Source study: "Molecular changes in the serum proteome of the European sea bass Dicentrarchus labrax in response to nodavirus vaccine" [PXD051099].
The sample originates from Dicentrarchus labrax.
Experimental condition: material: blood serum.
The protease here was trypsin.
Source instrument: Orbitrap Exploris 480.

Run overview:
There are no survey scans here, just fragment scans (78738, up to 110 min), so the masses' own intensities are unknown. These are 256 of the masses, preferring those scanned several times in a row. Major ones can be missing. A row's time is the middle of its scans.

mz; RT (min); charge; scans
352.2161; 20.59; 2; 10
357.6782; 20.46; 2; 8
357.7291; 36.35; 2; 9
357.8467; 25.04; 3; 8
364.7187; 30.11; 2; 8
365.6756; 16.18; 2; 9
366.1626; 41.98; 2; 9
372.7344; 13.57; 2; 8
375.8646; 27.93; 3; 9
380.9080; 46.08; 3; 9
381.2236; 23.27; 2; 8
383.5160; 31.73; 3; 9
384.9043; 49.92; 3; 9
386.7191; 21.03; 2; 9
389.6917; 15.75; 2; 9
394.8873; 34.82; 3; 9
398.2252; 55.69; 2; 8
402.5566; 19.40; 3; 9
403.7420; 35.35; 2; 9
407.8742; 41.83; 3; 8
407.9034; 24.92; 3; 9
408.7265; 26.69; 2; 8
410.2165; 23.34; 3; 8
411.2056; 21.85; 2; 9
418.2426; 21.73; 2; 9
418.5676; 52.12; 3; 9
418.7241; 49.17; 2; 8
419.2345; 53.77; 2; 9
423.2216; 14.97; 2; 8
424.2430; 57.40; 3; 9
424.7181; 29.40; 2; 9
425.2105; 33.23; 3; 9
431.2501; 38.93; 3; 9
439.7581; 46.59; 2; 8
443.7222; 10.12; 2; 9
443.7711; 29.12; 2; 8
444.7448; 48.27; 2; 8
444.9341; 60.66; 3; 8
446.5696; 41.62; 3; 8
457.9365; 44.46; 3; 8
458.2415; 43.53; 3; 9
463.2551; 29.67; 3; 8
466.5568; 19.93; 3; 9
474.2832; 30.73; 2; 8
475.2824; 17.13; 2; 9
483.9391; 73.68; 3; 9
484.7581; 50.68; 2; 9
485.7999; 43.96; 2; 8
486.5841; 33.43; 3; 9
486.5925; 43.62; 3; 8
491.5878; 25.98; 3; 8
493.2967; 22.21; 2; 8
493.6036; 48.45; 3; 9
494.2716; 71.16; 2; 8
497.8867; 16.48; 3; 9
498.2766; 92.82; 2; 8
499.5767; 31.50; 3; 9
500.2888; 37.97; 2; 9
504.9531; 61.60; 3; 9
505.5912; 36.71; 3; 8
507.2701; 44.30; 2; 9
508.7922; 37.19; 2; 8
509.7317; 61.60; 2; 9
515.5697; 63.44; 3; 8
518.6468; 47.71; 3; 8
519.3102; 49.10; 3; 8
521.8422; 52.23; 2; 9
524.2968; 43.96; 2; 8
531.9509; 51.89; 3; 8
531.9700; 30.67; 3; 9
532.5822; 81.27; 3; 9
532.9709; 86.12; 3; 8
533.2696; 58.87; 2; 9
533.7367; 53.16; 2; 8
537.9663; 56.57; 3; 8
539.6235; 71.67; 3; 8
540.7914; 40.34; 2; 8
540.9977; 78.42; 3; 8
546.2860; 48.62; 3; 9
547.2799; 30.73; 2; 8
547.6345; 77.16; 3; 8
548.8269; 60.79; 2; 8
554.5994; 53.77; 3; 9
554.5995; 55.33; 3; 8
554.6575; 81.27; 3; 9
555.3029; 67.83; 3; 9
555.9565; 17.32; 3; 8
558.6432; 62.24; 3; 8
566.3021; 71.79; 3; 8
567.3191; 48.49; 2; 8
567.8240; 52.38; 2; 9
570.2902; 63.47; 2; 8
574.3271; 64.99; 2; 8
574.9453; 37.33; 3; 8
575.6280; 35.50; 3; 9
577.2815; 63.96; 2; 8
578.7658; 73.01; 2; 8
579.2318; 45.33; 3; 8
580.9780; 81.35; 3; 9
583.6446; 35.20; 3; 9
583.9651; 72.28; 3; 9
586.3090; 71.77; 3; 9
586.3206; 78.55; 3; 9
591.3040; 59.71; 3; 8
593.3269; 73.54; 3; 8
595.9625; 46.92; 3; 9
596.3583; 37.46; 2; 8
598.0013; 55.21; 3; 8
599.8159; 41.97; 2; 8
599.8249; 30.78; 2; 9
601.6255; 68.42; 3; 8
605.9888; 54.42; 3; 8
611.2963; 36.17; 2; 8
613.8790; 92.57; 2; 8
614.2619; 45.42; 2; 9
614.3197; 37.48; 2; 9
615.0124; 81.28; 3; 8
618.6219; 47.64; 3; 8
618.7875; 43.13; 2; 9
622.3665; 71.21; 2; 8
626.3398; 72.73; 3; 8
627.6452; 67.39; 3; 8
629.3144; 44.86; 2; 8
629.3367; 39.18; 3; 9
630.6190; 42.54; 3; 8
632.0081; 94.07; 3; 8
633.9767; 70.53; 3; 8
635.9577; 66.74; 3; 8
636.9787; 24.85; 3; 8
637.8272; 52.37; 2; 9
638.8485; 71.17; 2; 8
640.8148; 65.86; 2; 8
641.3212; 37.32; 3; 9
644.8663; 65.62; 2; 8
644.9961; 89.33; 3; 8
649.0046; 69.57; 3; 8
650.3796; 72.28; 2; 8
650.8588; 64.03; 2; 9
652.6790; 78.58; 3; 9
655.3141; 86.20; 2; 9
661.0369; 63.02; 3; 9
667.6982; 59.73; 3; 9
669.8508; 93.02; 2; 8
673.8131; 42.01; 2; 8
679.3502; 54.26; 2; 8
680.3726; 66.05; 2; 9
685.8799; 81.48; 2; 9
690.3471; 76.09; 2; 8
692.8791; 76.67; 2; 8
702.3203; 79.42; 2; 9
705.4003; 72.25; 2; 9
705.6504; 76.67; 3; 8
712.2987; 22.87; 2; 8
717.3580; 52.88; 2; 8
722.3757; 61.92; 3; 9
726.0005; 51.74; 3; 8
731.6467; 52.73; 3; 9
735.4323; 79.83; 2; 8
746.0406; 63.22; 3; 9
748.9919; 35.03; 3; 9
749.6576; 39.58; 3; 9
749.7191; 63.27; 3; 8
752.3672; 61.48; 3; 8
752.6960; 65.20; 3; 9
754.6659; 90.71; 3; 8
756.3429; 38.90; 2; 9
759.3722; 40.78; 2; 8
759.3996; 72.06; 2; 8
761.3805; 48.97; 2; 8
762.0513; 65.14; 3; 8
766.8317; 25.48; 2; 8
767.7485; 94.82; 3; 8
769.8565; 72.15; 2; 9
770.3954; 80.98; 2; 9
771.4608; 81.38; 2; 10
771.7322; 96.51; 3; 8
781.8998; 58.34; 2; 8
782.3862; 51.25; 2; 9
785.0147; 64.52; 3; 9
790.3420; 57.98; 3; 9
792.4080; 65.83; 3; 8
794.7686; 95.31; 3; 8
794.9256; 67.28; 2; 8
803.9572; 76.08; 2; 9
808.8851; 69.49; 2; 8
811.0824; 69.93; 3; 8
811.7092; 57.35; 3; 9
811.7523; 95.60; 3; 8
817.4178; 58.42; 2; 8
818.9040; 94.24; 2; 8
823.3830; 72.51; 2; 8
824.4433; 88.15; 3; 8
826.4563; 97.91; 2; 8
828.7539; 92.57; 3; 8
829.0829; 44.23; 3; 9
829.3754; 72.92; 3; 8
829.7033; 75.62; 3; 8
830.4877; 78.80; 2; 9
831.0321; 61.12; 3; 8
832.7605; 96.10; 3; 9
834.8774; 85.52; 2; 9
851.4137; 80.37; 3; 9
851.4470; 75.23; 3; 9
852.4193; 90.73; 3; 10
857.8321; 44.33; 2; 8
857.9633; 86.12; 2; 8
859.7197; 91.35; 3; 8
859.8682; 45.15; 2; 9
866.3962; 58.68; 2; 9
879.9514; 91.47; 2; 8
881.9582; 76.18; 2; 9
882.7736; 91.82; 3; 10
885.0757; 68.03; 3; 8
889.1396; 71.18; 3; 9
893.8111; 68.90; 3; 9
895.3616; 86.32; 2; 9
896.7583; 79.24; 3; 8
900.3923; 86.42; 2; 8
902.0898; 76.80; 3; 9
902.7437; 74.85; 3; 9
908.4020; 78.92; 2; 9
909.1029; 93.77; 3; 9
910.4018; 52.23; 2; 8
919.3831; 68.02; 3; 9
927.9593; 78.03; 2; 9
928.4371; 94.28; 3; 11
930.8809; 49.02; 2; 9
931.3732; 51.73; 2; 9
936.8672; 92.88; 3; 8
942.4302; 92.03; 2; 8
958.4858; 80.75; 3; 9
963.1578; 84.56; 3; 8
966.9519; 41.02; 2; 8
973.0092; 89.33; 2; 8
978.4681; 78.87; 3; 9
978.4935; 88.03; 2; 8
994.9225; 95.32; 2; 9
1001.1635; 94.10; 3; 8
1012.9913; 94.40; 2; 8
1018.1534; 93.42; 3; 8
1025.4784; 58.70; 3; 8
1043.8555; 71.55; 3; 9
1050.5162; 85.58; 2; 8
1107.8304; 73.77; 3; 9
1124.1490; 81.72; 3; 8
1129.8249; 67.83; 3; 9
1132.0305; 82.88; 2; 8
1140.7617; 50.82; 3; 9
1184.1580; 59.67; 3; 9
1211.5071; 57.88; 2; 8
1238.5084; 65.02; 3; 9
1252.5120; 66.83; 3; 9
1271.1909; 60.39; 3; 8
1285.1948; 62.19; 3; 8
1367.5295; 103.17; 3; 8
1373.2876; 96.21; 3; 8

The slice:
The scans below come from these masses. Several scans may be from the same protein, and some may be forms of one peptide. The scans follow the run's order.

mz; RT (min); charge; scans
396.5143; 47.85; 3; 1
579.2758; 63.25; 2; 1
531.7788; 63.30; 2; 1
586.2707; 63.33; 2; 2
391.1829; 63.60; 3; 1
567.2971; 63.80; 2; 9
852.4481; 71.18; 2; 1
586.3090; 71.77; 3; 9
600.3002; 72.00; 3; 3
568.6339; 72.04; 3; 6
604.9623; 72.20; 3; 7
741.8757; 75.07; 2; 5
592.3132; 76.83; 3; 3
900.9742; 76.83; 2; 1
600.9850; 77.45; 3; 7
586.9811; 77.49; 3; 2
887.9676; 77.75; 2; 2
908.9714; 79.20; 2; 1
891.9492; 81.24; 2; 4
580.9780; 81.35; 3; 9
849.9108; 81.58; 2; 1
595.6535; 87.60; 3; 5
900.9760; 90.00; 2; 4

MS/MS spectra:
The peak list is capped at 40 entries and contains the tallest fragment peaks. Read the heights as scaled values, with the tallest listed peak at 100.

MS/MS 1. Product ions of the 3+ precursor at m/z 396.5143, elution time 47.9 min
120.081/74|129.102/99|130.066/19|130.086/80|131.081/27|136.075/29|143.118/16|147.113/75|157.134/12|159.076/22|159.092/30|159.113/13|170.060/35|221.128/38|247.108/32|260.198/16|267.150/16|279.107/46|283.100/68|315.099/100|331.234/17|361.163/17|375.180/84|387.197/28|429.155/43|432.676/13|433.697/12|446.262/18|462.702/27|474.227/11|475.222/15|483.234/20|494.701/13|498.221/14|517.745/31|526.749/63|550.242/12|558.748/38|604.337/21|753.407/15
Annotated peaks:
y1 +K: 147.113
y2 +L: 260.198
y3 +A: 331.234
y4 +D: 446.262
y10^2+: 558.748
b2 +AS: 159.076
y1-H2O: 129.102
y1-NH3: 130.086
y10-CH4SO^2+: 526.749
a2: 131.081
parent-CH4SO^3+: 375.180
Best match: ASVM[Oxidation]ADIDALK and a calcium ion in place of two protons (+37.947 Da), position not fixed by the fragments
ID confidence: 0.90

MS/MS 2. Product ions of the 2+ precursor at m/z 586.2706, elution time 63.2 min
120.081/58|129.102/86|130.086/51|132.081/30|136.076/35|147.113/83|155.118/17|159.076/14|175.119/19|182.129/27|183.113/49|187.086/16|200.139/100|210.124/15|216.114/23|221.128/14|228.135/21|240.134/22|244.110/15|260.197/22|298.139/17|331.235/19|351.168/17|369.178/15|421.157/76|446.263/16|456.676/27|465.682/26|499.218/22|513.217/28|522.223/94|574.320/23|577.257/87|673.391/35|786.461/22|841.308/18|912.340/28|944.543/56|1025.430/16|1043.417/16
Compared with scan 1, this peptide measures about 15.99 Da lighter. Shared peaks include scan 1's b2, y1, y2, y3 and y4.
Annotated peaks:
y1 +K: 147.113
y2 +L: 260.197
y3 +A: 331.235
y4 +D: 446.263
b2 +AS: 159.076
b8: 841.308
b9 +A: 912.340
b10 +L: 1025.430
y1-H2O: 129.102
y1-NH3: 130.086
b3-H2O: 240.134
Best match: ASVMADIDALK, carrying a calcium ion in place of two protons (+37.947 Da) at an undetermined site
ID confidence: 0.90

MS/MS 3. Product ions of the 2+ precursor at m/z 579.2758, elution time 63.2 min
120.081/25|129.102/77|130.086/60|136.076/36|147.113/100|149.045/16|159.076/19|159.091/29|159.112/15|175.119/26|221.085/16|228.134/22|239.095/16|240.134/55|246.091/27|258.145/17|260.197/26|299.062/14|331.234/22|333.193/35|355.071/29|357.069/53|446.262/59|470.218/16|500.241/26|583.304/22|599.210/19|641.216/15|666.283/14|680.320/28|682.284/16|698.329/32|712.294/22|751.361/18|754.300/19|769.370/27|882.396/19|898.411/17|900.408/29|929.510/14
Against scan 2, the neutral mass is about 13.99 Da lighter. Recurring here: that scan's b2, y1, y2, y3 and y4.
Annotated peaks:
y1 +K: 147.113
y2 +L: 260.197
y3 +A: 331.234
y4 +D: 446.262
y6 +D[Cation:Al]I: 698.329
y7 +A: 769.370
y8 +M: 900.408
y9^2+ +V: 500.241
b2 +AS: 159.076
b3 +V: 258.145
b6 +MAD[Cation:Al]: 599.210
b7 +I: 712.294
y1-H2O: 129.102
y1-NH3: 130.086
y6-H2O: 680.320
y7-H2O: 751.361
y8-H2O: 882.396
b3-H2O: 240.134
Best match: ASVMADIDALK with an aluminium ion in place of three protons (+23.958 Da) (unlocalised)
ID confidence: 0.90

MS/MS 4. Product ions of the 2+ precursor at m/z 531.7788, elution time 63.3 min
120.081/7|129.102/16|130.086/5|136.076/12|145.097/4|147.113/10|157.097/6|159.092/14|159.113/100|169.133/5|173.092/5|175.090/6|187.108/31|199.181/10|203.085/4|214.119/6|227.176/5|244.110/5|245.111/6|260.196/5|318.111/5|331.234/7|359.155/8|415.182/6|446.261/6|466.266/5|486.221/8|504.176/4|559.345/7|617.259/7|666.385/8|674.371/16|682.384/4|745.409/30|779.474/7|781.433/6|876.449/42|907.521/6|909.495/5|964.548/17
Compared with scan 3, this peptide measures about 94.99 Da lighter. Recurring here: that scan's y1, y2, y3 and y4. Moved by the same mass: that scan's y7 to 674.371 (y6 here).
Annotated peaks:
y1 +K: 147.113
y2 +L: 260.196
y3 +A: 331.234
y4 +D: 446.261
y5 +I: 559.345
y6 +D: 674.371
y7 +A: 745.409
y8 +M: 876.449
b2 +SV: 187.108
y1-H2O: 129.102
y1-NH3: 130.086
a2: 159.113
int. MA-CO: 175.090
int. MA: 203.085
int. MAD: 318.111
int. ADID: 415.182
Best match: SVMADIDALK
ID confidence: 0.99

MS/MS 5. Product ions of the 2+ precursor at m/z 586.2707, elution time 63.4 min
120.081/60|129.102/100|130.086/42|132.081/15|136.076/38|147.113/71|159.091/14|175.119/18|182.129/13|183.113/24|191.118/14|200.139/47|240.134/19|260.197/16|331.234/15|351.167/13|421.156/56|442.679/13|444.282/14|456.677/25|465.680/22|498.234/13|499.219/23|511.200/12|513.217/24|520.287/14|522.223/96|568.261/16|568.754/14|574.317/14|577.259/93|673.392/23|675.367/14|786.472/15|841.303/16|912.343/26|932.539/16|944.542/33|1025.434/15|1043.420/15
Annotated peaks:
y1 +K: 147.113
y2 +L: 260.197
y3 +A: 331.234
b8: 841.303
b9 +A: 912.343
b10 +L: 1025.434
y1-H2O: 129.102
y1-NH3: 130.086
y9-H2O^2+: 498.234
b3-H2O: 240.134
Best match: ASVMADIDALK plus a calcium ion in place of two protons (+37.947 Da), site not determined
ID confidence: 0.30

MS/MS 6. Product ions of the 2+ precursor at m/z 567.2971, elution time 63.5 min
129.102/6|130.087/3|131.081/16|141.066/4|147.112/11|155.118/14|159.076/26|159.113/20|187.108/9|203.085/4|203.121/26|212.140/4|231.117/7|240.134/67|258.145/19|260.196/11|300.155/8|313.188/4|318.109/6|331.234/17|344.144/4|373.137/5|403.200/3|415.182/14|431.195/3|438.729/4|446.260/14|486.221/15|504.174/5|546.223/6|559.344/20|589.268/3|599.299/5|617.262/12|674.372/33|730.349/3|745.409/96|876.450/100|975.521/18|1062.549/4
Against scan 3, the neutral mass is about 23.96 Da lighter. Shared peaks include scan 3's b2, b3, y1, y2, y3 and y4. Moved by the same mass: scan 3's y6 to 674.372, y7 to 745.409, y8 to 876.450.
Annotated peaks:
y1 +K: 147.112
y2 +L: 260.196
y3 +A: 331.234
y4 +D: 446.260
y5 +I: 559.344
y6 +D: 674.372
y7 +A: 745.409
y8 +M: 876.450
y8^2+: 438.729
y9 +V: 975.521
y10 +S: 1062.549
b2 +AS: 159.076
b3 +V: 258.145
y1-H2O: 129.102
y1-NH3: 130.087
b2-H2O: 141.066
b3-H2O: 240.134
a2: 131.081
int. SV-CO: 159.113
int. SV: 187.108
int. MA: 203.085
int. VM-CO: 203.121
int. VM: 231.117
int. ADI: 300.155
int. MAD: 318.109
int. DID: 344.144
int. ADID: 415.182
int. MADI: 431.195
Best match: ASVMADIDALK
ID confidence: 0.99

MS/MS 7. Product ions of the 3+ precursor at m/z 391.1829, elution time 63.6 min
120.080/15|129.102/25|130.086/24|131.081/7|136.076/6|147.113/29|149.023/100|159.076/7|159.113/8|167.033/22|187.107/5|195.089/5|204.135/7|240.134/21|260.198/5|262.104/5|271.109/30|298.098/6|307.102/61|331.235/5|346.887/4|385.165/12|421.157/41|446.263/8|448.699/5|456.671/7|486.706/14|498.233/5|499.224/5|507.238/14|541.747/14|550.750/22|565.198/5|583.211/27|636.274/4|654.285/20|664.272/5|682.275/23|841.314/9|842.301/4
Same neutral mass as scan 2, in a different charge state and at about the same time. Recurring here: scan 2's b2, b8, y1, y2, y3 and y4.
Annotated peaks:
y1 +K: 147.113
y2 +L: 260.198
y3 +A: 331.235
y4 +D: 446.263
y9^2+: 507.238
y10^2+ +S: 550.750
b2 +AS: 159.076
b8: 841.314
y1-H2O: 129.102
y1-NH3: 130.086
y8-H2O^2+: 448.699
y9-H2O^2+: 498.233
y10-H2O^2+: 541.747
b3-H2O: 240.134
a2: 131.081
Best match: ASVMADIDALK + a calcium ion in place of two protons (+37.947 Da) (site open)
ID confidence: 0.90

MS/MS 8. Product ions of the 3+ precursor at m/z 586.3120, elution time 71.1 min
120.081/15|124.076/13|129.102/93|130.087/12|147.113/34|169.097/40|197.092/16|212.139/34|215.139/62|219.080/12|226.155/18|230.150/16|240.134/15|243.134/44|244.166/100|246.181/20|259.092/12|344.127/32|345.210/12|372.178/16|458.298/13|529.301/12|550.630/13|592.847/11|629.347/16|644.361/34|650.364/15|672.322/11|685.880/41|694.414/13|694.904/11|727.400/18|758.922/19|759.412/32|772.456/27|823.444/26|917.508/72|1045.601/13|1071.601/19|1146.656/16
Annotated peaks:
y1 +K: 147.113
y2 +P: 244.166
y3 +T: 345.210
y4 +I: 458.298
y6 +AD: 644.361
y7 +K: 772.456
y10 +DAL: 1071.601
y11^2+ +I: 592.847
y12^2+ +D: 650.364
y13^2+ +A: 685.880
b3 +AS[Dehydrated]V: 240.134
y1-H2O: 129.102
y1-NH3: 130.087
y2-H2O: 226.155
a3: 212.139
Best match: AS[Dehydrated]VM[Oxidation]ADIDALKADITPK
ID confidence: 0.85

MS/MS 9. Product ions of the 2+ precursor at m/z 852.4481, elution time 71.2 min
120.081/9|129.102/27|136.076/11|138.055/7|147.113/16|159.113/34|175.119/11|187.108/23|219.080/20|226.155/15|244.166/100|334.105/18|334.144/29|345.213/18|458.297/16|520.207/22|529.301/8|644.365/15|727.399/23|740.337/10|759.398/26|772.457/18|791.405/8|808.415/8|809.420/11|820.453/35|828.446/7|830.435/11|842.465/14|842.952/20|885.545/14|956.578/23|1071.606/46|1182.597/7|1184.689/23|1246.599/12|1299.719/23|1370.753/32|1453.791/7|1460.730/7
Against scan 8, the neutral mass is about 53.03 Da lighter. The peaks in common include that scan's y1, y2, y3, y4, y6, y7 and y10. Moved by the same mass: that scan's b3 to 187.108 (b2 here).
Annotated peaks:
y1 +K: 147.113
y2 +P: 244.166
y3 +T: 345.213
y4 +I: 458.297
y6 +AD: 644.365
y7 +K: 772.457
y8 +L: 885.545
y9 +A: 956.578
y10 +D: 1071.606
y11 +I: 1184.689
y12 +D: 1299.719
y13 +A: 1370.753
y14^2+ +M[Oxidation]: 759.398
b2 +SV: 187.108
b3 +M[Oxidation]: 334.144
b5 +AD: 520.207
b12: 1246.599
b14 +IT: 1460.730
y1-H2O: 129.102
y2-H2O: 226.155
y14-CH4SO: 1453.791
y14-CH4SO^2+: 727.399
b12-CH4SO: 1182.597
a2: 159.113
parent-CH4SO^2+: 820.453
int. M[Oxidation]A: 219.080
int. M[Oxidation]AD: 334.105
Best match: SVM[Oxidation]ADIDALKADITPK
ID confidence: 0.99

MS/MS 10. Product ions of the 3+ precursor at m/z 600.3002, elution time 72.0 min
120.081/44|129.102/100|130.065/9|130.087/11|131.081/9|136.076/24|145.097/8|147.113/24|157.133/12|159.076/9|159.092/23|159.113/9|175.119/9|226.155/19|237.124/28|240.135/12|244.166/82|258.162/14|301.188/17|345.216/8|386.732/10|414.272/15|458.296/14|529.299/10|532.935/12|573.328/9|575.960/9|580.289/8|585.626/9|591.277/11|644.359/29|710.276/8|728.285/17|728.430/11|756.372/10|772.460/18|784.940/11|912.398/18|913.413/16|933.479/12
Compared with scan 8, this peptide measures about 41.96 Da heavier. Recurring here: that scan's y1, y2, y3, y4, y6 and y7.
Annotated peaks:
y1 +K: 147.113
y2 +P: 244.166
y3 +T: 345.216
y4 +I: 458.296
y5 +D: 573.328
y6 +A: 644.359
y7 +K: 772.460
y7^2+: 386.732
b2 +AS: 159.076
b7: 728.285
y1-H2O: 129.102
y1-NH3: 130.087
y2-H2O: 226.155
b3-H2O: 240.135
b7-H2O: 710.276
a2: 131.081
Best match: ASVM[Oxidation]ADIDALKADITPK, carrying an aluminium ion in place of three protons (+23.958 Da) at an undetermined site
ID confidence: 0.90

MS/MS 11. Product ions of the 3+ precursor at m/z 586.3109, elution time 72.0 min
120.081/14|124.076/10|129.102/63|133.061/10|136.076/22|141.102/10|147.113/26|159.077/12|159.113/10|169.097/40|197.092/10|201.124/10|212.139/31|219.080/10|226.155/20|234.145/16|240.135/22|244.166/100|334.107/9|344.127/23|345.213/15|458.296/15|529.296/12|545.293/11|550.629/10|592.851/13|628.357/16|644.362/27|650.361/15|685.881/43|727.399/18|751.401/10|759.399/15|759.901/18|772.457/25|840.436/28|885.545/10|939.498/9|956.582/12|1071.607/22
Same precursor as scan 8. The peaks in common include scan 8's y3, y4, y6, y7, y10, y11^2+, y12^2+ and y13^2+.
Annotated peaks:
y1 +K: 147.113
y2 +P: 244.166
y3 +T: 345.213
y4 +I: 458.296
y6 +AD: 644.362
y7 +K: 772.457
y8 +L: 885.545
y9 +A: 956.582
y10 +D: 1071.607
y11^2+ +I: 592.851
y12^2+ +D: 650.361
y13^2+ +A: 685.881
y14^2+ +M[Oxidation]: 759.399
b3 +AS[Dehydrated]V: 240.135
y1-H2O: 129.102
y2-H2O: 226.155
y14-CH4SO^2+: 727.399
a3: 212.139
int. S[Dehydrated]V-CO: 141.102
int. S[Dehydrated]V: 169.097
int. M[Oxidation]A: 219.080
int. M[Oxidation]AD: 334.107
y14^2+ M+1: 759.901
Best match: AS[Dehydrated]VM[Oxidation]ADIDALKADITPK
ID confidence: 0.75

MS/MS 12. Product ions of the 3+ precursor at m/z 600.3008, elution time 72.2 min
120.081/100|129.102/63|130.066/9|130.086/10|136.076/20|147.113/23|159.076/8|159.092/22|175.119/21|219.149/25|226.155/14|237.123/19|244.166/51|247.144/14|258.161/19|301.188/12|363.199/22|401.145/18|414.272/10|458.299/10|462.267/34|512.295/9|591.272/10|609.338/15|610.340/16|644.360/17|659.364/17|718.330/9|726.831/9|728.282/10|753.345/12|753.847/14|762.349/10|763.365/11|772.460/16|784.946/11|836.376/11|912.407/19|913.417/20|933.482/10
Annotated peaks:
y1 +K: 147.113
y2 +P: 244.166
y4 +IT: 458.299
y6 +AD: 644.360
y7 +K: 772.460
b2 +AS: 159.076
b7: 728.282
y1-H2O: 129.102
y1-NH3: 130.086
y2-H2O: 226.155
Best match: ASVM[Oxidation]ADIDALKADITPK with an aluminium ion in place of three protons (+23.958 Da); the site is not settled
ID confidence: 0.40

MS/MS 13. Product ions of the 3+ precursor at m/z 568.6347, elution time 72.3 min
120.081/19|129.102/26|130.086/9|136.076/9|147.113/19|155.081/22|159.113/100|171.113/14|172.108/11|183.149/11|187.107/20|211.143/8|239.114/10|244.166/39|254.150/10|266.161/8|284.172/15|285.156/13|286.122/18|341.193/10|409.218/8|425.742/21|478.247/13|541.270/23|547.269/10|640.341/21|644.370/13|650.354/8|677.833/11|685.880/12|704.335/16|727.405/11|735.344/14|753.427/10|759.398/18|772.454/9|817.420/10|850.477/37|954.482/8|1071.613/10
Same neutral mass as scan 9, in a different charge state. Shared peaks include scan 9's b2, y1, y2, y7, y10 and y14^2+.
Annotated peaks:
y1 +K: 147.113
y2 +P: 244.166
y7: 772.454
y10 +DAL: 1071.613
y12^2+ +DI: 650.354
y13^2+ +A: 685.880
y14^2+ +M[Oxidation]: 759.398
b2 +SV: 187.107
y1-H2O: 129.102
y1-NH3: 130.086
a2: 159.113
Best match: SVM[Oxidation]ADIDALKADITPK
ID confidence: 0.99

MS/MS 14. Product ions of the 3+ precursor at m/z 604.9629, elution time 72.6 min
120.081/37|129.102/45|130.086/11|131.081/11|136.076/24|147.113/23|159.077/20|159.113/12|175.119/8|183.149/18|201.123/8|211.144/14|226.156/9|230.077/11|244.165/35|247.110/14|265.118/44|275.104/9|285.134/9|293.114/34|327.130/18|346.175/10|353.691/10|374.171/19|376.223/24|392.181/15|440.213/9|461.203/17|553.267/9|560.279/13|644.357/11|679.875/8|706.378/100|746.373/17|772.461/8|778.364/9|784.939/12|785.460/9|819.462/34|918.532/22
Annotated peaks:
y1 +K: 147.113
y2 +P: 244.165
y6: 644.357
y7 +K: 772.461
y14^2+: 778.364
b2 +AS: 159.077
y1-H2O: 129.102
y1-NH3: 130.086
y2-H2O: 226.156
y14-CH4SO^2+: 746.373
a2: 131.081
Best match: ASVM[Oxidation]ADIDALKADITPK with a calcium ion in place of two protons (+37.947 Da) (unlocalised)
ID confidence: 0.40

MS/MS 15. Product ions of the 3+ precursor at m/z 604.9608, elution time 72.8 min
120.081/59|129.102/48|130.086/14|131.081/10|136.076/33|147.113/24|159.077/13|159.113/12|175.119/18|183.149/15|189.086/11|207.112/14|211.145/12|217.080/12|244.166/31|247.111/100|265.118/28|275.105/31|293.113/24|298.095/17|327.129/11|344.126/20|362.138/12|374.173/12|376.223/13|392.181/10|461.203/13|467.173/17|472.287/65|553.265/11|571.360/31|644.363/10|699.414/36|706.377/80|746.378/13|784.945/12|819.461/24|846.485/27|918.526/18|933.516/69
Annotated peaks:
y1 +K: 147.113
y2 +P: 244.166
y6: 644.363
b2 +AS: 159.077
y1-H2O: 129.102
y1-NH3: 130.086
a2: 131.081
Best match: ASVM[Oxidation]ADIDALKADITPK, carrying a calcium ion in place of two protons (+37.947 Da) at an undetermined site
ID confidence: 0.40

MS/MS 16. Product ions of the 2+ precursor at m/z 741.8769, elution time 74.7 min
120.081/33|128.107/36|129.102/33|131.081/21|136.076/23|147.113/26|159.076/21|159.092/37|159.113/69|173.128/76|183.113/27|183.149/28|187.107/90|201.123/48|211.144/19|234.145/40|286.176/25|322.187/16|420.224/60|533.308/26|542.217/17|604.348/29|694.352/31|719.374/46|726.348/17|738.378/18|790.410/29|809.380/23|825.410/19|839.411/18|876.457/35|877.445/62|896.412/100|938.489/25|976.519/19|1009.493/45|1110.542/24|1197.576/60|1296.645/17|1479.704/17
Annotated peaks:
y2 +FR: 322.187
y6: 694.352
y7 +D: 809.380
y8 +S: 896.412
y9 +I: 1009.493
y10 +T: 1110.542
y11 +S: 1197.576
y12 +V: 1296.645
b2 +SV: 187.107
b3 +V: 286.176
a2: 159.113
imm. F: 120.081
Best match: SVVSTISDATAEFR
ID confidence: 0.99

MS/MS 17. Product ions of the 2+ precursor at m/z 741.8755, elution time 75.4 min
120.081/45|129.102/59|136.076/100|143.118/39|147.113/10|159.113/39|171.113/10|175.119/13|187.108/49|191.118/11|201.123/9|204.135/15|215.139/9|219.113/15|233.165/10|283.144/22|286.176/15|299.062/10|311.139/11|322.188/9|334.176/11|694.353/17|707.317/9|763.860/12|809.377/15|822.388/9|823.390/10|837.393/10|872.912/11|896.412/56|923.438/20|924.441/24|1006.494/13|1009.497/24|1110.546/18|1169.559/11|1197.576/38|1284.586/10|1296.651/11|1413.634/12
Same precursor as scan 16. The peaks in common include scan 16's y2, y6, y7, y8, y9, y10, y11 and y12.
Annotated peaks:
y1 +R: 175.119
y2 +F: 322.188
y6: 694.353
y7 +D: 809.377
y8 +S: 896.412
y9 +I: 1009.497
y10 +T: 1110.546
y11 +S: 1197.576
y12 +V: 1296.651
b2 +SV: 187.108
b3 +V: 286.176
a2: 159.113
int. IS: 201.123
int. TI: 215.139
imm. F: 120.081
Best match: SVVSTISDATAEFR
ID confidence: 0.99

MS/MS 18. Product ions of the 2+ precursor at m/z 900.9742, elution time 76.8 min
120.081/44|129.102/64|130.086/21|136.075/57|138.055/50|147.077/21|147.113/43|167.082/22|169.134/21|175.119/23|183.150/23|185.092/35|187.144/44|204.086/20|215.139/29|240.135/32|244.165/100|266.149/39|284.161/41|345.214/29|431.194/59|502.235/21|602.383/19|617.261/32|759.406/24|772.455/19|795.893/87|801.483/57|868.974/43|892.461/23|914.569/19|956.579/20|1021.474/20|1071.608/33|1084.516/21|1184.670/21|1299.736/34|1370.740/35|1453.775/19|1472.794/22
Against scan 10, the neutral mass is about 2.06 Da heavier. Shared peaks include that scan's y1, y2, y3 and y7.
Annotated peaks:
y1 +K: 147.113
y2 +P: 244.165
y3 +T: 345.214
y7: 772.455
y9 +AL: 956.579
y10 +D: 1071.608
y12 +DI: 1299.736
y13 +A: 1370.740
y14^2+ +M[Oxidation]: 759.406
b2 +[Delta:H(2)C(2)]-AS: 185.092
b3 +V: 284.161
b4 +M[Oxidation]: 431.194
b5 +A: 502.235
b6 +D: 617.261
y1-H2O: 129.102
y1-NH3: 130.086
b2-H2O: 167.082
b3-H2O: 266.149
parent-CH4SO^2+: 868.974
parent-NH3^2+: 892.461
int. IT-CO: 187.144
int. IT: 215.139
Best match: [Delta:H(2)C(2)]-ASVM[Oxidation]ADIDALKADITPK
ID confidence: 0.90

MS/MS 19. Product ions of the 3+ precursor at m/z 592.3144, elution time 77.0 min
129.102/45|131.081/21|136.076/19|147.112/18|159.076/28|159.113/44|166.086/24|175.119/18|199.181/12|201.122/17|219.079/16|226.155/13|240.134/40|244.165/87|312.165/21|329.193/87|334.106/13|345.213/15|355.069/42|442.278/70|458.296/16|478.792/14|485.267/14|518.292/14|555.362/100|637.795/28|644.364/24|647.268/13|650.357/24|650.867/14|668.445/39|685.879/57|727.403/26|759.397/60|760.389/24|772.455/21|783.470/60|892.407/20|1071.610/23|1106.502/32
Compared with scan 8, the neutral mass is about 18.01 Da heavier. The peaks in common include that scan's y2, y3, y4, y6, y7, y10, y12^2+ and y13^2+.
Annotated peaks:
y1 +K: 147.112
y2 +P: 244.165
y3 +T: 345.213
y4 +I: 458.296
y6 +AD: 644.364
y7 +K: 772.455
y9^2+ +AL: 478.792
y10 +D: 1071.610
y12^2+ +DI: 650.357
y13^2+ +A: 685.879
y14^2+ +M[Oxidation]: 759.397
b2 +AS: 159.076
y1-H2O: 129.102
y2-H2O: 226.155
b3-H2O: 240.134
a2: 131.081
int. M[Oxidation]AD: 334.106
Best match: ASVM[Oxidation]ADIDALKADITPK
ID confidence: 0.99
Further peaks fit a co-eluting peptide: EKEYDLNVDILLPGR (3+, m/z 591.98): y1 175.119, y3 329.193, y4 442.278, y5 555.362, y6 668.445, y7 783.470, b7 892.407, b9 1106.502

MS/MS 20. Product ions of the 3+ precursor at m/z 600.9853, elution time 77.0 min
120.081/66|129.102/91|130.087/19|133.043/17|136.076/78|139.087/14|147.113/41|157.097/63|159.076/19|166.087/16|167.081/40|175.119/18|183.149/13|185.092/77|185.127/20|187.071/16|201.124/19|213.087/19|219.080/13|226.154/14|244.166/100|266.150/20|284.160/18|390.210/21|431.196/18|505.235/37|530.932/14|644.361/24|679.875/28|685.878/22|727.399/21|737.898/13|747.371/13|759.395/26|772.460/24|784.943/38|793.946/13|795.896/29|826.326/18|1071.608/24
The same neutral mass as scan 18, in a different charge state and at about the same time. Shared peaks include that scan's b2, b3, b4, y1, y2, y7, y10 and y14^2+.
Annotated peaks:
y1 +K: 147.113
y2 +P: 244.166
y6: 644.361
y7 +K: 772.460
y10 +DAL: 1071.608
y13^2+ +ADI: 685.878
y14^2+ +M[Oxidation]: 759.395
b2 +[Delta:H(2)C(2)]-AS: 185.092
b3 +V: 284.160
b4 +M[Oxidation]: 431.196
y1-H2O: 129.102
y1-NH3: 130.087
y2-H2O: 226.154
y14-CH4SO^2+: 727.399
b2-H2O: 167.081
b3-H2O: 266.150
a2: 157.097
int. AD-CO: 159.076
int. AL: 185.127
int. AD: 187.071
int. M[Oxidation]A: 219.080
Best match: [Delta:H(2)C(2)]-ASVM[Oxidation]ADIDALKADITPK
ID confidence: 0.90

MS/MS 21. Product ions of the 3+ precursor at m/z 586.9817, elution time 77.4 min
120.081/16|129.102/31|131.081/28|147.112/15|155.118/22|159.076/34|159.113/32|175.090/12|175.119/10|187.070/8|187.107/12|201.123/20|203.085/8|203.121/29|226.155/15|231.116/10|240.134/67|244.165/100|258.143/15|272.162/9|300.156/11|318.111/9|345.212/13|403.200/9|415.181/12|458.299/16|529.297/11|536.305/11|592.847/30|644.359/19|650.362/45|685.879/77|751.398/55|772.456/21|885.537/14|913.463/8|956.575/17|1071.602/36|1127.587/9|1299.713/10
Relative to scan 19, the neutral mass is about 16.00 Da lighter. The peaks in common include scan 19's y2, y3, y4, y6, y7, y10, y12^2+ and y13^2+. Shifted by that mass, divided by the ion's charge: that scan's y14^2+ to 751.398.
Annotated peaks:
y1 +K: 147.112
y2 +P: 244.165
y3 +T: 345.212
y4 +I: 458.299
y6 +AD: 644.359
y7 +K: 772.456
y8 +L: 885.537
y9 +A: 956.575
y10 +D: 1071.602
y10^2+: 536.305
y11^2+ +I: 592.847
y12 +D: 1299.713
y12^2+: 650.362
y13^2+ +A: 685.879
y14^2+ +M: 751.398
b2 +AS: 159.076
b3 +V: 258.143
y1-H2O: 129.102
y2-H2O: 226.155
b3-H2O: 240.134
a2: 131.081
int. SV-CO: 159.113
int. MA-CO: 175.090
int. AD: 187.070
int. SV: 187.107
int. MA: 203.085
int. VM-CO: 203.121
int. VM: 231.116
int. ADI: 300.156
int. MAD: 318.111
int. ADID: 415.181
Best match: ASVMADIDALKADITPK
ID confidence: 0.99

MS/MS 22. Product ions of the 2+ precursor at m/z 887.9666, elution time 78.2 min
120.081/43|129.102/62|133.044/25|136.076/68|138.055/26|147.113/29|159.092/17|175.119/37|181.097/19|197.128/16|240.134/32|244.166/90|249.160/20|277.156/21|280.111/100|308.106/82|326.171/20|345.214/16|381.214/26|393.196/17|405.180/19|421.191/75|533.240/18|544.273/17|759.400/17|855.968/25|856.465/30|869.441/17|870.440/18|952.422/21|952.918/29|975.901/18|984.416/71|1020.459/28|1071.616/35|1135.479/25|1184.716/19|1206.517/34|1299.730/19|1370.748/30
The same neutral mass as scan 19, at another charge. The peaks in common include scan 19's y1, y2, y3, y10 and y14^2+.
Annotated peaks:
y1 +K: 147.113
y2 +P: 244.166
y3 +T: 345.214
y10: 1071.616
y12 +DI: 1299.730
y13 +A: 1370.748
y14^2+ +M[Oxidation]: 759.400
b4: 405.180
y1-H2O: 129.102
b3-H2O: 240.134
parent-CH4SO^2+: 855.968
parent-CH4SO^2+ M+1: 856.465
Best match: ASVM[Oxidation]ADIDALKADITPK
ID confidence: 0.90
Further peaks fit a co-eluting peptide: C[Carbamidomethyl]FIYIPTEM[Oxidation]TWADAEKNC[Carbamidomethyl]QDR (3+, m/z 888.72): y1 175.119, b2 308.106, b3 421.191, y8 1020.459, y9 1135.479, y10 1206.517

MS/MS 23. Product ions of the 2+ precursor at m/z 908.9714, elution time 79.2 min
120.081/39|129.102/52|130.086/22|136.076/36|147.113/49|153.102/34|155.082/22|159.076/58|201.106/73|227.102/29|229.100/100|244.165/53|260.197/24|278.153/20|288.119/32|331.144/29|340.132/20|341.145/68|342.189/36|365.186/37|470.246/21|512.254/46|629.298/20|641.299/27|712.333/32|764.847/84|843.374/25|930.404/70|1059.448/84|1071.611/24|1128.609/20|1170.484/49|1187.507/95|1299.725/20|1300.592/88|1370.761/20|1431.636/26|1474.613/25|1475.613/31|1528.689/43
Annotated peaks: none
Best match: no peptide assigned

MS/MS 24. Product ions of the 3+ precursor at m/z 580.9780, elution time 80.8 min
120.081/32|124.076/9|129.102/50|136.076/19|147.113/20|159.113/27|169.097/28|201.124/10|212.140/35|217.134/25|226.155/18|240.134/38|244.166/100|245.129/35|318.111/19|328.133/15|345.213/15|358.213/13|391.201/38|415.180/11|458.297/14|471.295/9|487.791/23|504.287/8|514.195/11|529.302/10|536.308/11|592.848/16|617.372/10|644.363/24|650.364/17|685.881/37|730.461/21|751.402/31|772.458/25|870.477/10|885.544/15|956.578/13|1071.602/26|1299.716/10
Compared with scan 8, the neutral mass is about 16.00 Da lighter. The peaks in common include scan 8's y3, y4, y6, y7, y10, y11^2+, y12^2+ and y13^2+.
Annotated peaks:
y1 +K: 147.113
y2 +P: 244.166
y3 +T: 345.213
y4 +I: 458.297
y6 +AD: 644.363
y7 +K: 772.458
y8 +L: 885.544
y9 +A: 956.578
y10 +D: 1071.602
y10^2+: 536.308
y11^2+ +I: 592.848
y12 +D: 1299.716
y12^2+: 650.364
y13^2+ +A: 685.881
y14^2+ +M: 751.402
b3 +AS[Dehydrated]V: 240.134
y1-H2O: 129.102
y2-H2O: 226.155
a3: 212.140
int. S[Dehydrated]V: 169.097
int. MAD: 318.111
int. ADID: 415.180
Best match: AS[Dehydrated]VMADIDALKADITPK
ID confidence: 0.85

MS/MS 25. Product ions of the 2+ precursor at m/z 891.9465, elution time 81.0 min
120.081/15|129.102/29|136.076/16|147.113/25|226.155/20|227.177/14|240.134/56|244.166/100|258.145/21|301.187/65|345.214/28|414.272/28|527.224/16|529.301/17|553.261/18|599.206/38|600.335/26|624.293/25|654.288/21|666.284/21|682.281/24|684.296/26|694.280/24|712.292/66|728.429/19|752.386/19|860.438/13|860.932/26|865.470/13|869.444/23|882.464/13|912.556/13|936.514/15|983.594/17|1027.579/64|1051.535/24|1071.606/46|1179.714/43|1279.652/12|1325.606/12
Annotated peaks:
y1 +K: 147.113
y2 +P: 244.166
y3 +T: 345.214
y10: 1071.606
b3 +ASV: 258.145
b6 +MAD[Cation:Al]: 599.206
b7 +I: 712.292
b13: 1325.606
y1-H2O: 129.102
y2-H2O: 226.155
b3-H2O: 240.134
b7-H2O: 694.280
a7: 684.296
Best match: ASVMADIDALKADITPK with an aluminium ion in place of three protons (+23.958 Da); the site is not settled
ID confidence: 0.40

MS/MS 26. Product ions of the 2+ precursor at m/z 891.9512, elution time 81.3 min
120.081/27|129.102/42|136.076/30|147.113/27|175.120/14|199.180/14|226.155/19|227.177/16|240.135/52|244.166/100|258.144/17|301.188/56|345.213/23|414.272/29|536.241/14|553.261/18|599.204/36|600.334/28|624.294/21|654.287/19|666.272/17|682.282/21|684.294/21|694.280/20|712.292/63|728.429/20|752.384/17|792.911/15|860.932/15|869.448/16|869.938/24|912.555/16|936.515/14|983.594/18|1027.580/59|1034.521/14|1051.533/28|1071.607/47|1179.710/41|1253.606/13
Annotated peaks:
y1 +K: 147.113
y2 +P: 244.166
y3 +T: 345.213
y10: 1071.607
b3 +ASV: 258.144
b6 +MAD[Cation:Al]: 599.204
b7 +I: 712.292
y1-H2O: 129.102
y2-H2O: 226.155
b3-H2O: 240.135
b7-H2O: 694.280
a7: 684.294
Best match: ASVMADIDALKADITPK with an aluminium ion in place of three protons (+23.958 Da) (unlocalised)
ID confidence: 0.40

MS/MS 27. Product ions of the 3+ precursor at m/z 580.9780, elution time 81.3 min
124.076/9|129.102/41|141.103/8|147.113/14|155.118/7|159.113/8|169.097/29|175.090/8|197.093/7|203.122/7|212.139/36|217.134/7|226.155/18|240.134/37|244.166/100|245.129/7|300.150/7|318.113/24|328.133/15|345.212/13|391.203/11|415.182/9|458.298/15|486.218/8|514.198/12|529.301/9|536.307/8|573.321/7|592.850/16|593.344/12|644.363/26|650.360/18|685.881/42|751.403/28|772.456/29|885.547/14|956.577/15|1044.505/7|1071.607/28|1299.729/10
Same precursor as scan 24. The peaks in common include that scan's y9, y10, y10^2+, y11^2+, y12, y12^2+, y13^2+ and y14^2+.
Annotated peaks:
y1 +K: 147.113
y2 +P: 244.166
y3 +T: 345.212
y4 +I: 458.298
y5 +D: 573.321
y6 +A: 644.363
y7 +K: 772.456
y8 +L: 885.547
y9 +A: 956.577
y10 +D: 1071.607
y10^2+: 536.307
y11^2+ +I: 592.850
y12 +D: 1299.729
y12^2+: 650.360
y13^2+ +A: 685.881
y14^2+ +M: 751.403
b3 +AS[Dehydrated]V: 240.134
y1-H2O: 129.102
y2-H2O: 226.155
a3: 212.139
int. S[Dehydrated]V-CO: 141.103
int. S[Dehydrated]V: 169.097
int. MAD: 318.113
int. ADID: 415.182
Best match: AS[Dehydrated]VMADIDALKADITPK
ID confidence: 0.85

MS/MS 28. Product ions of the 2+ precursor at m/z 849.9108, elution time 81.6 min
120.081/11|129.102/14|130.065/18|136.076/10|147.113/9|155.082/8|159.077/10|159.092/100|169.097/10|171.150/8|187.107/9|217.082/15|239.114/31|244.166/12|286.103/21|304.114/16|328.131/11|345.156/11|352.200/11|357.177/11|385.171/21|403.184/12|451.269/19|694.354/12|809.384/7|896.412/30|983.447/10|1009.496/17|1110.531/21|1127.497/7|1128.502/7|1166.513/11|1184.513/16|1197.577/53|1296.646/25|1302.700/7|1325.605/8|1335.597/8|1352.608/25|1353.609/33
Relative to scan 16, this peptide measures about 216.07 Da heavier. Recurring here: that scan's y6, y7, y8, y9, y11 and y12. Shifted by that mass: scan 16's b2 to 403.184 (b4 here).
Annotated peaks:
y6: 694.354
y7 +D: 809.384
y8 +S: 896.412
y9 +I: 1009.496
y11 +ST: 1197.577
y12 +V: 1296.646
b2 +TD: 217.082
b3 +S: 304.114
b4 +V: 403.184
b3-H2O: 286.103
b4-H2O: 385.171
imm. F: 120.081
Best match: TDSVVSTISDATAEFR
ID confidence: 0.99

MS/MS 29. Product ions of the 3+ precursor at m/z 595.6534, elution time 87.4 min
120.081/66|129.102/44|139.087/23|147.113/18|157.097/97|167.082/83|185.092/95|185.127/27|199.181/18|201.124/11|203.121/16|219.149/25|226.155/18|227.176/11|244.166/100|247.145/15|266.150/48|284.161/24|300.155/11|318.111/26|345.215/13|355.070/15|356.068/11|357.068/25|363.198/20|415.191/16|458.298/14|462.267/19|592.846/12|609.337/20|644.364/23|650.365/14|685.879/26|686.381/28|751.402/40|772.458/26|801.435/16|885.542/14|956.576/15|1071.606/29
Against scan 18, the neutral mass is about 16.00 Da lighter. The peaks in common include that scan's b2, b3, y1, y2, y3, y7, y9 and y10. Moved by the same mass, divided by the ion's charge: that scan's y14^2+ to 751.402.
Annotated peaks:
y1 +K: 147.113
y2 +P: 244.166
y3 +T: 345.215
y4 +I: 458.298
y6 +AD: 644.364
y7 +K: 772.458
y8 +L: 885.542
y9 +A: 956.576
y10 +D: 1071.606
y11^2+ +I: 592.846
y12^2+ +D: 650.365
y13^2+ +A: 685.879
y14^2+ +M: 751.402
b2 +[Delta:H(2)C(2)]-AS: 185.092
b3 +V: 284.161
y1-H2O: 129.102
y2-H2O: 226.155
b2-H2O: 167.082
b3-H2O: 266.150
a2: 157.097
int. AL: 185.127
int. ADI: 300.155
int. MAD: 318.111
y13^2+ M+1: 686.381
Best match: [Delta:H(2)C(2)]-ASVMADIDALKADITPK
ID confidence: 0.90

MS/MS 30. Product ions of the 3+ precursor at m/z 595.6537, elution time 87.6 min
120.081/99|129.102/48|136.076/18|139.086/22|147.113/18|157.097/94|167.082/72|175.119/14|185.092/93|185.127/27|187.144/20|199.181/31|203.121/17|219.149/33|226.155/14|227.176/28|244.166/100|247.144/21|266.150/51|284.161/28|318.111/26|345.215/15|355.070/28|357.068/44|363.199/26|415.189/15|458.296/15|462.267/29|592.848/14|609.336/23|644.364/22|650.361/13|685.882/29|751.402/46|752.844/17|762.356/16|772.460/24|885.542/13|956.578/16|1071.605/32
The same precursor as scan 29 and at about the same time. Recurring here: scan 29's y7, y8, y9, y10, y11^2+, y12^2+, y13^2+ and y14^2+.
Annotated peaks:
y1 +K: 147.113
y2 +P: 244.166
y3 +T: 345.215
y4 +I: 458.296
y6 +AD: 644.364
y7 +K: 772.460
y8 +L: 885.542
y9 +A: 956.578
y10 +D: 1071.605
y11^2+ +I: 592.848
y12^2+ +D: 650.361
y13^2+ +A: 685.882
y14^2+ +M: 751.402
b2 +[Delta:H(2)C(2)]-AS: 185.092
b3 +V: 284.161
y1-H2O: 129.102
y2-H2O: 226.155
b2-H2O: 167.082
b3-H2O: 266.150
a2: 157.097
int. AL: 185.127
int. MAD: 318.111
Best match: [Delta:H(2)C(2)]-ASVMADIDALKADITPK
ID confidence: 0.90

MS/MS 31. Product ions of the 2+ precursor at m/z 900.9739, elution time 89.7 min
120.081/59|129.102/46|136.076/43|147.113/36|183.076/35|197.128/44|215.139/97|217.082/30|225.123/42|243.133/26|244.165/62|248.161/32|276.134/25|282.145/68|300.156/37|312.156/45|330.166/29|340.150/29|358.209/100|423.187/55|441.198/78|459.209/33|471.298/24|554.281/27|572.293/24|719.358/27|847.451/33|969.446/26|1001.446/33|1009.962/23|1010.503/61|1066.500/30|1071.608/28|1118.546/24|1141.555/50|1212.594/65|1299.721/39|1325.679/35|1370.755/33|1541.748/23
Annotated peaks:
y1 +K: 147.113
y2 +P: 244.165
y10: 1071.608
y12 +DI: 1299.721
y13 +A: 1370.755
b3 +[Acetyl]-ASV: 300.156
y1-H2O: 129.102
b2-H2O: 183.076
b3-H2O: 282.145
int. DIT-H2O: 312.156
int. DIT: 330.166
Best match: [Acetyl]-ASVMADIDALKADITPK
ID confidence: 0.35

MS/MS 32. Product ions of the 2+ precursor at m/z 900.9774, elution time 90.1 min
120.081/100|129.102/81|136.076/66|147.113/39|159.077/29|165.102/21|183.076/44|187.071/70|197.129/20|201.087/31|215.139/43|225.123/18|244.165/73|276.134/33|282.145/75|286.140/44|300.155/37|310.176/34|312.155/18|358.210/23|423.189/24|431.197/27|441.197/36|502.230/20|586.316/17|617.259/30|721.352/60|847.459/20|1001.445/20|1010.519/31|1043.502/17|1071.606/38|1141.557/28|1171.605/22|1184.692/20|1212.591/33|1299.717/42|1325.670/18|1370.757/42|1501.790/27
Against scan 21, this peptide measures about 42.02 Da heavier. Recurring here: that scan's y1, y2, y10 and y12. Moved by the same mass: scan 21's b2 to 201.087, b3 to 300.155.
Annotated peaks:
y1 +K: 147.113
y2 +P: 244.165
y10: 1071.606
y11 +I: 1184.692
y12 +D: 1299.717
y13 +A: 1370.757
y14 +M: 1501.790
b2 +[Acetyl]-AS: 201.087
b3 +V: 300.155
b4 +M: 431.197
b5 +A: 502.230
b6 +D: 617.259
y1-H2O: 129.102
b2-H2O: 183.076
b3-H2O: 282.145
Best match: [Acetyl]-ASVMADIDALKADITPK
ID confidence: 0.90

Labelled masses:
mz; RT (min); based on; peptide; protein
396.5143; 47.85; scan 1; ASVM[Oxidation]ADIDALK with a calcium ion in place of two protons (+37.947 Da); the site is not settled; Apolipoprotein A-I (A0A8P4GDQ8)
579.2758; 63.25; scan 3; ASVMADIDALK with an aluminium ion in place of three protons (+23.958 Da) (unlocalised); Apolipoprotein A-I (A0A8P4GDQ8)
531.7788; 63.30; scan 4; SVMADIDALK; Apolipoprotein A-I (A0A8P4GDQ8)
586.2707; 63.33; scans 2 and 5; ASVMADIDALK and a calcium ion in place of two protons (+37.947 Da), position not fixed by the fragments; Apolipoprotein A-I (A0A8P4GDQ8)
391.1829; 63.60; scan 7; ASVMADIDALK, carrying a calcium ion in place of two protons (+37.947 Da) at an undetermined site; Apolipoprotein A-I (A0A8P4GDQ8)
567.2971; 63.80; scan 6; ASVMADIDALK; Apolipoprotein A-I (A0A8P4GDQ8)
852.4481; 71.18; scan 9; SVM[Oxidation]ADIDALKADITPK; Apolipoprotein A-I (A0A8P4GDQ8)
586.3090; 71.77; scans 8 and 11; AS[Dehydrated]VM[Oxidation]ADIDALKADITPK; Apolipoprotein A-I (A0A8P4GDQ8)
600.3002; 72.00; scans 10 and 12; ASVM[Oxidation]ADIDALKADITPK plus an aluminium ion in place of three protons (+23.958 Da), site not determined; Apolipoprotein A-I (A0A8P4GDQ8)
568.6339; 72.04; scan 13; SVM[Oxidation]ADIDALKADITPK; Apolipoprotein A-I (A0A8P4GDQ8)
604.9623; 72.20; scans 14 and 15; ASVM[Oxidation]ADIDALKADITPK with a calcium ion in place of two protons (+37.947 Da); the site is not settled (only a guess); Apolipoprotein A-I (A0A8P4GDQ8), if the peptide is right
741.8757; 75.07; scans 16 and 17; SVVSTISDATAEFR; Apolipoprotein A-I (A0A8P4GDQ8)
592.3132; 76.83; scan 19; ASVM[Oxidation]ADIDALKADITPK; Apolipoprotein A-I (A0A8P4GDQ8)
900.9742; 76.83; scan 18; [Delta:H(2)C(2)]-ASVM[Oxidation]ADIDALKADITPK; Apolipoprotein A-I (A0A8P4GDQ8)
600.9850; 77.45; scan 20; [Delta:H(2)C(2)]-ASVM[Oxidation]ADIDALKADITPK; Apolipoprotein A-I (A0A8P4GDQ8)
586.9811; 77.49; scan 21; ASVMADIDALKADITPK; Apolipoprotein A-I (A0A8P4GDQ8)
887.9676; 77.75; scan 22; ASVM[Oxidation]ADIDALKADITPK; Apolipoprotein A-I (A0A8P4GDQ8)
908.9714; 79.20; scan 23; not assigned; -
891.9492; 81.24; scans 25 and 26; ASVMADIDALKADITPK with an aluminium ion in place of three protons (+23.958 Da); the site is not settled (only a guess); Apolipoprotein A-I (A0A8P4GDQ8), if the peptide is right
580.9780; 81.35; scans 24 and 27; AS[Dehydrated]VMADIDALKADITPK; Apolipoprotein A-I (A0A8P4GDQ8)
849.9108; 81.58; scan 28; TDSVVSTISDATAEFR; Apolipoprotein A-I (A0A8P4GDQ8)
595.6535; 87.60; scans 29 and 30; [Delta:H(2)C(2)]-ASVMADIDALKADITPK; Apolipoprotein A-I (A0A8P4GDQ8)
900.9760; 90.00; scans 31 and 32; [Acetyl]-ASVMADIDALKADITPK; Apolipoprotein A-I (A0A8P4GDQ8)

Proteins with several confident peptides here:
- Scans 1, 2, 3, 4, 6, 7, 8, 9, 10, 13, 16, 17, 18, 19, 20, 21, 22, 24, 27, 28, 29, 30 and 32: 6 peptides of Apolipoprotein A-I (LOC127362115, A0A8P4GDQ8). These scans cover residues 88-120 of its 263 residues. Scans 5, 11, 12, 14, 15, 25, 26 and 31 may belong here too.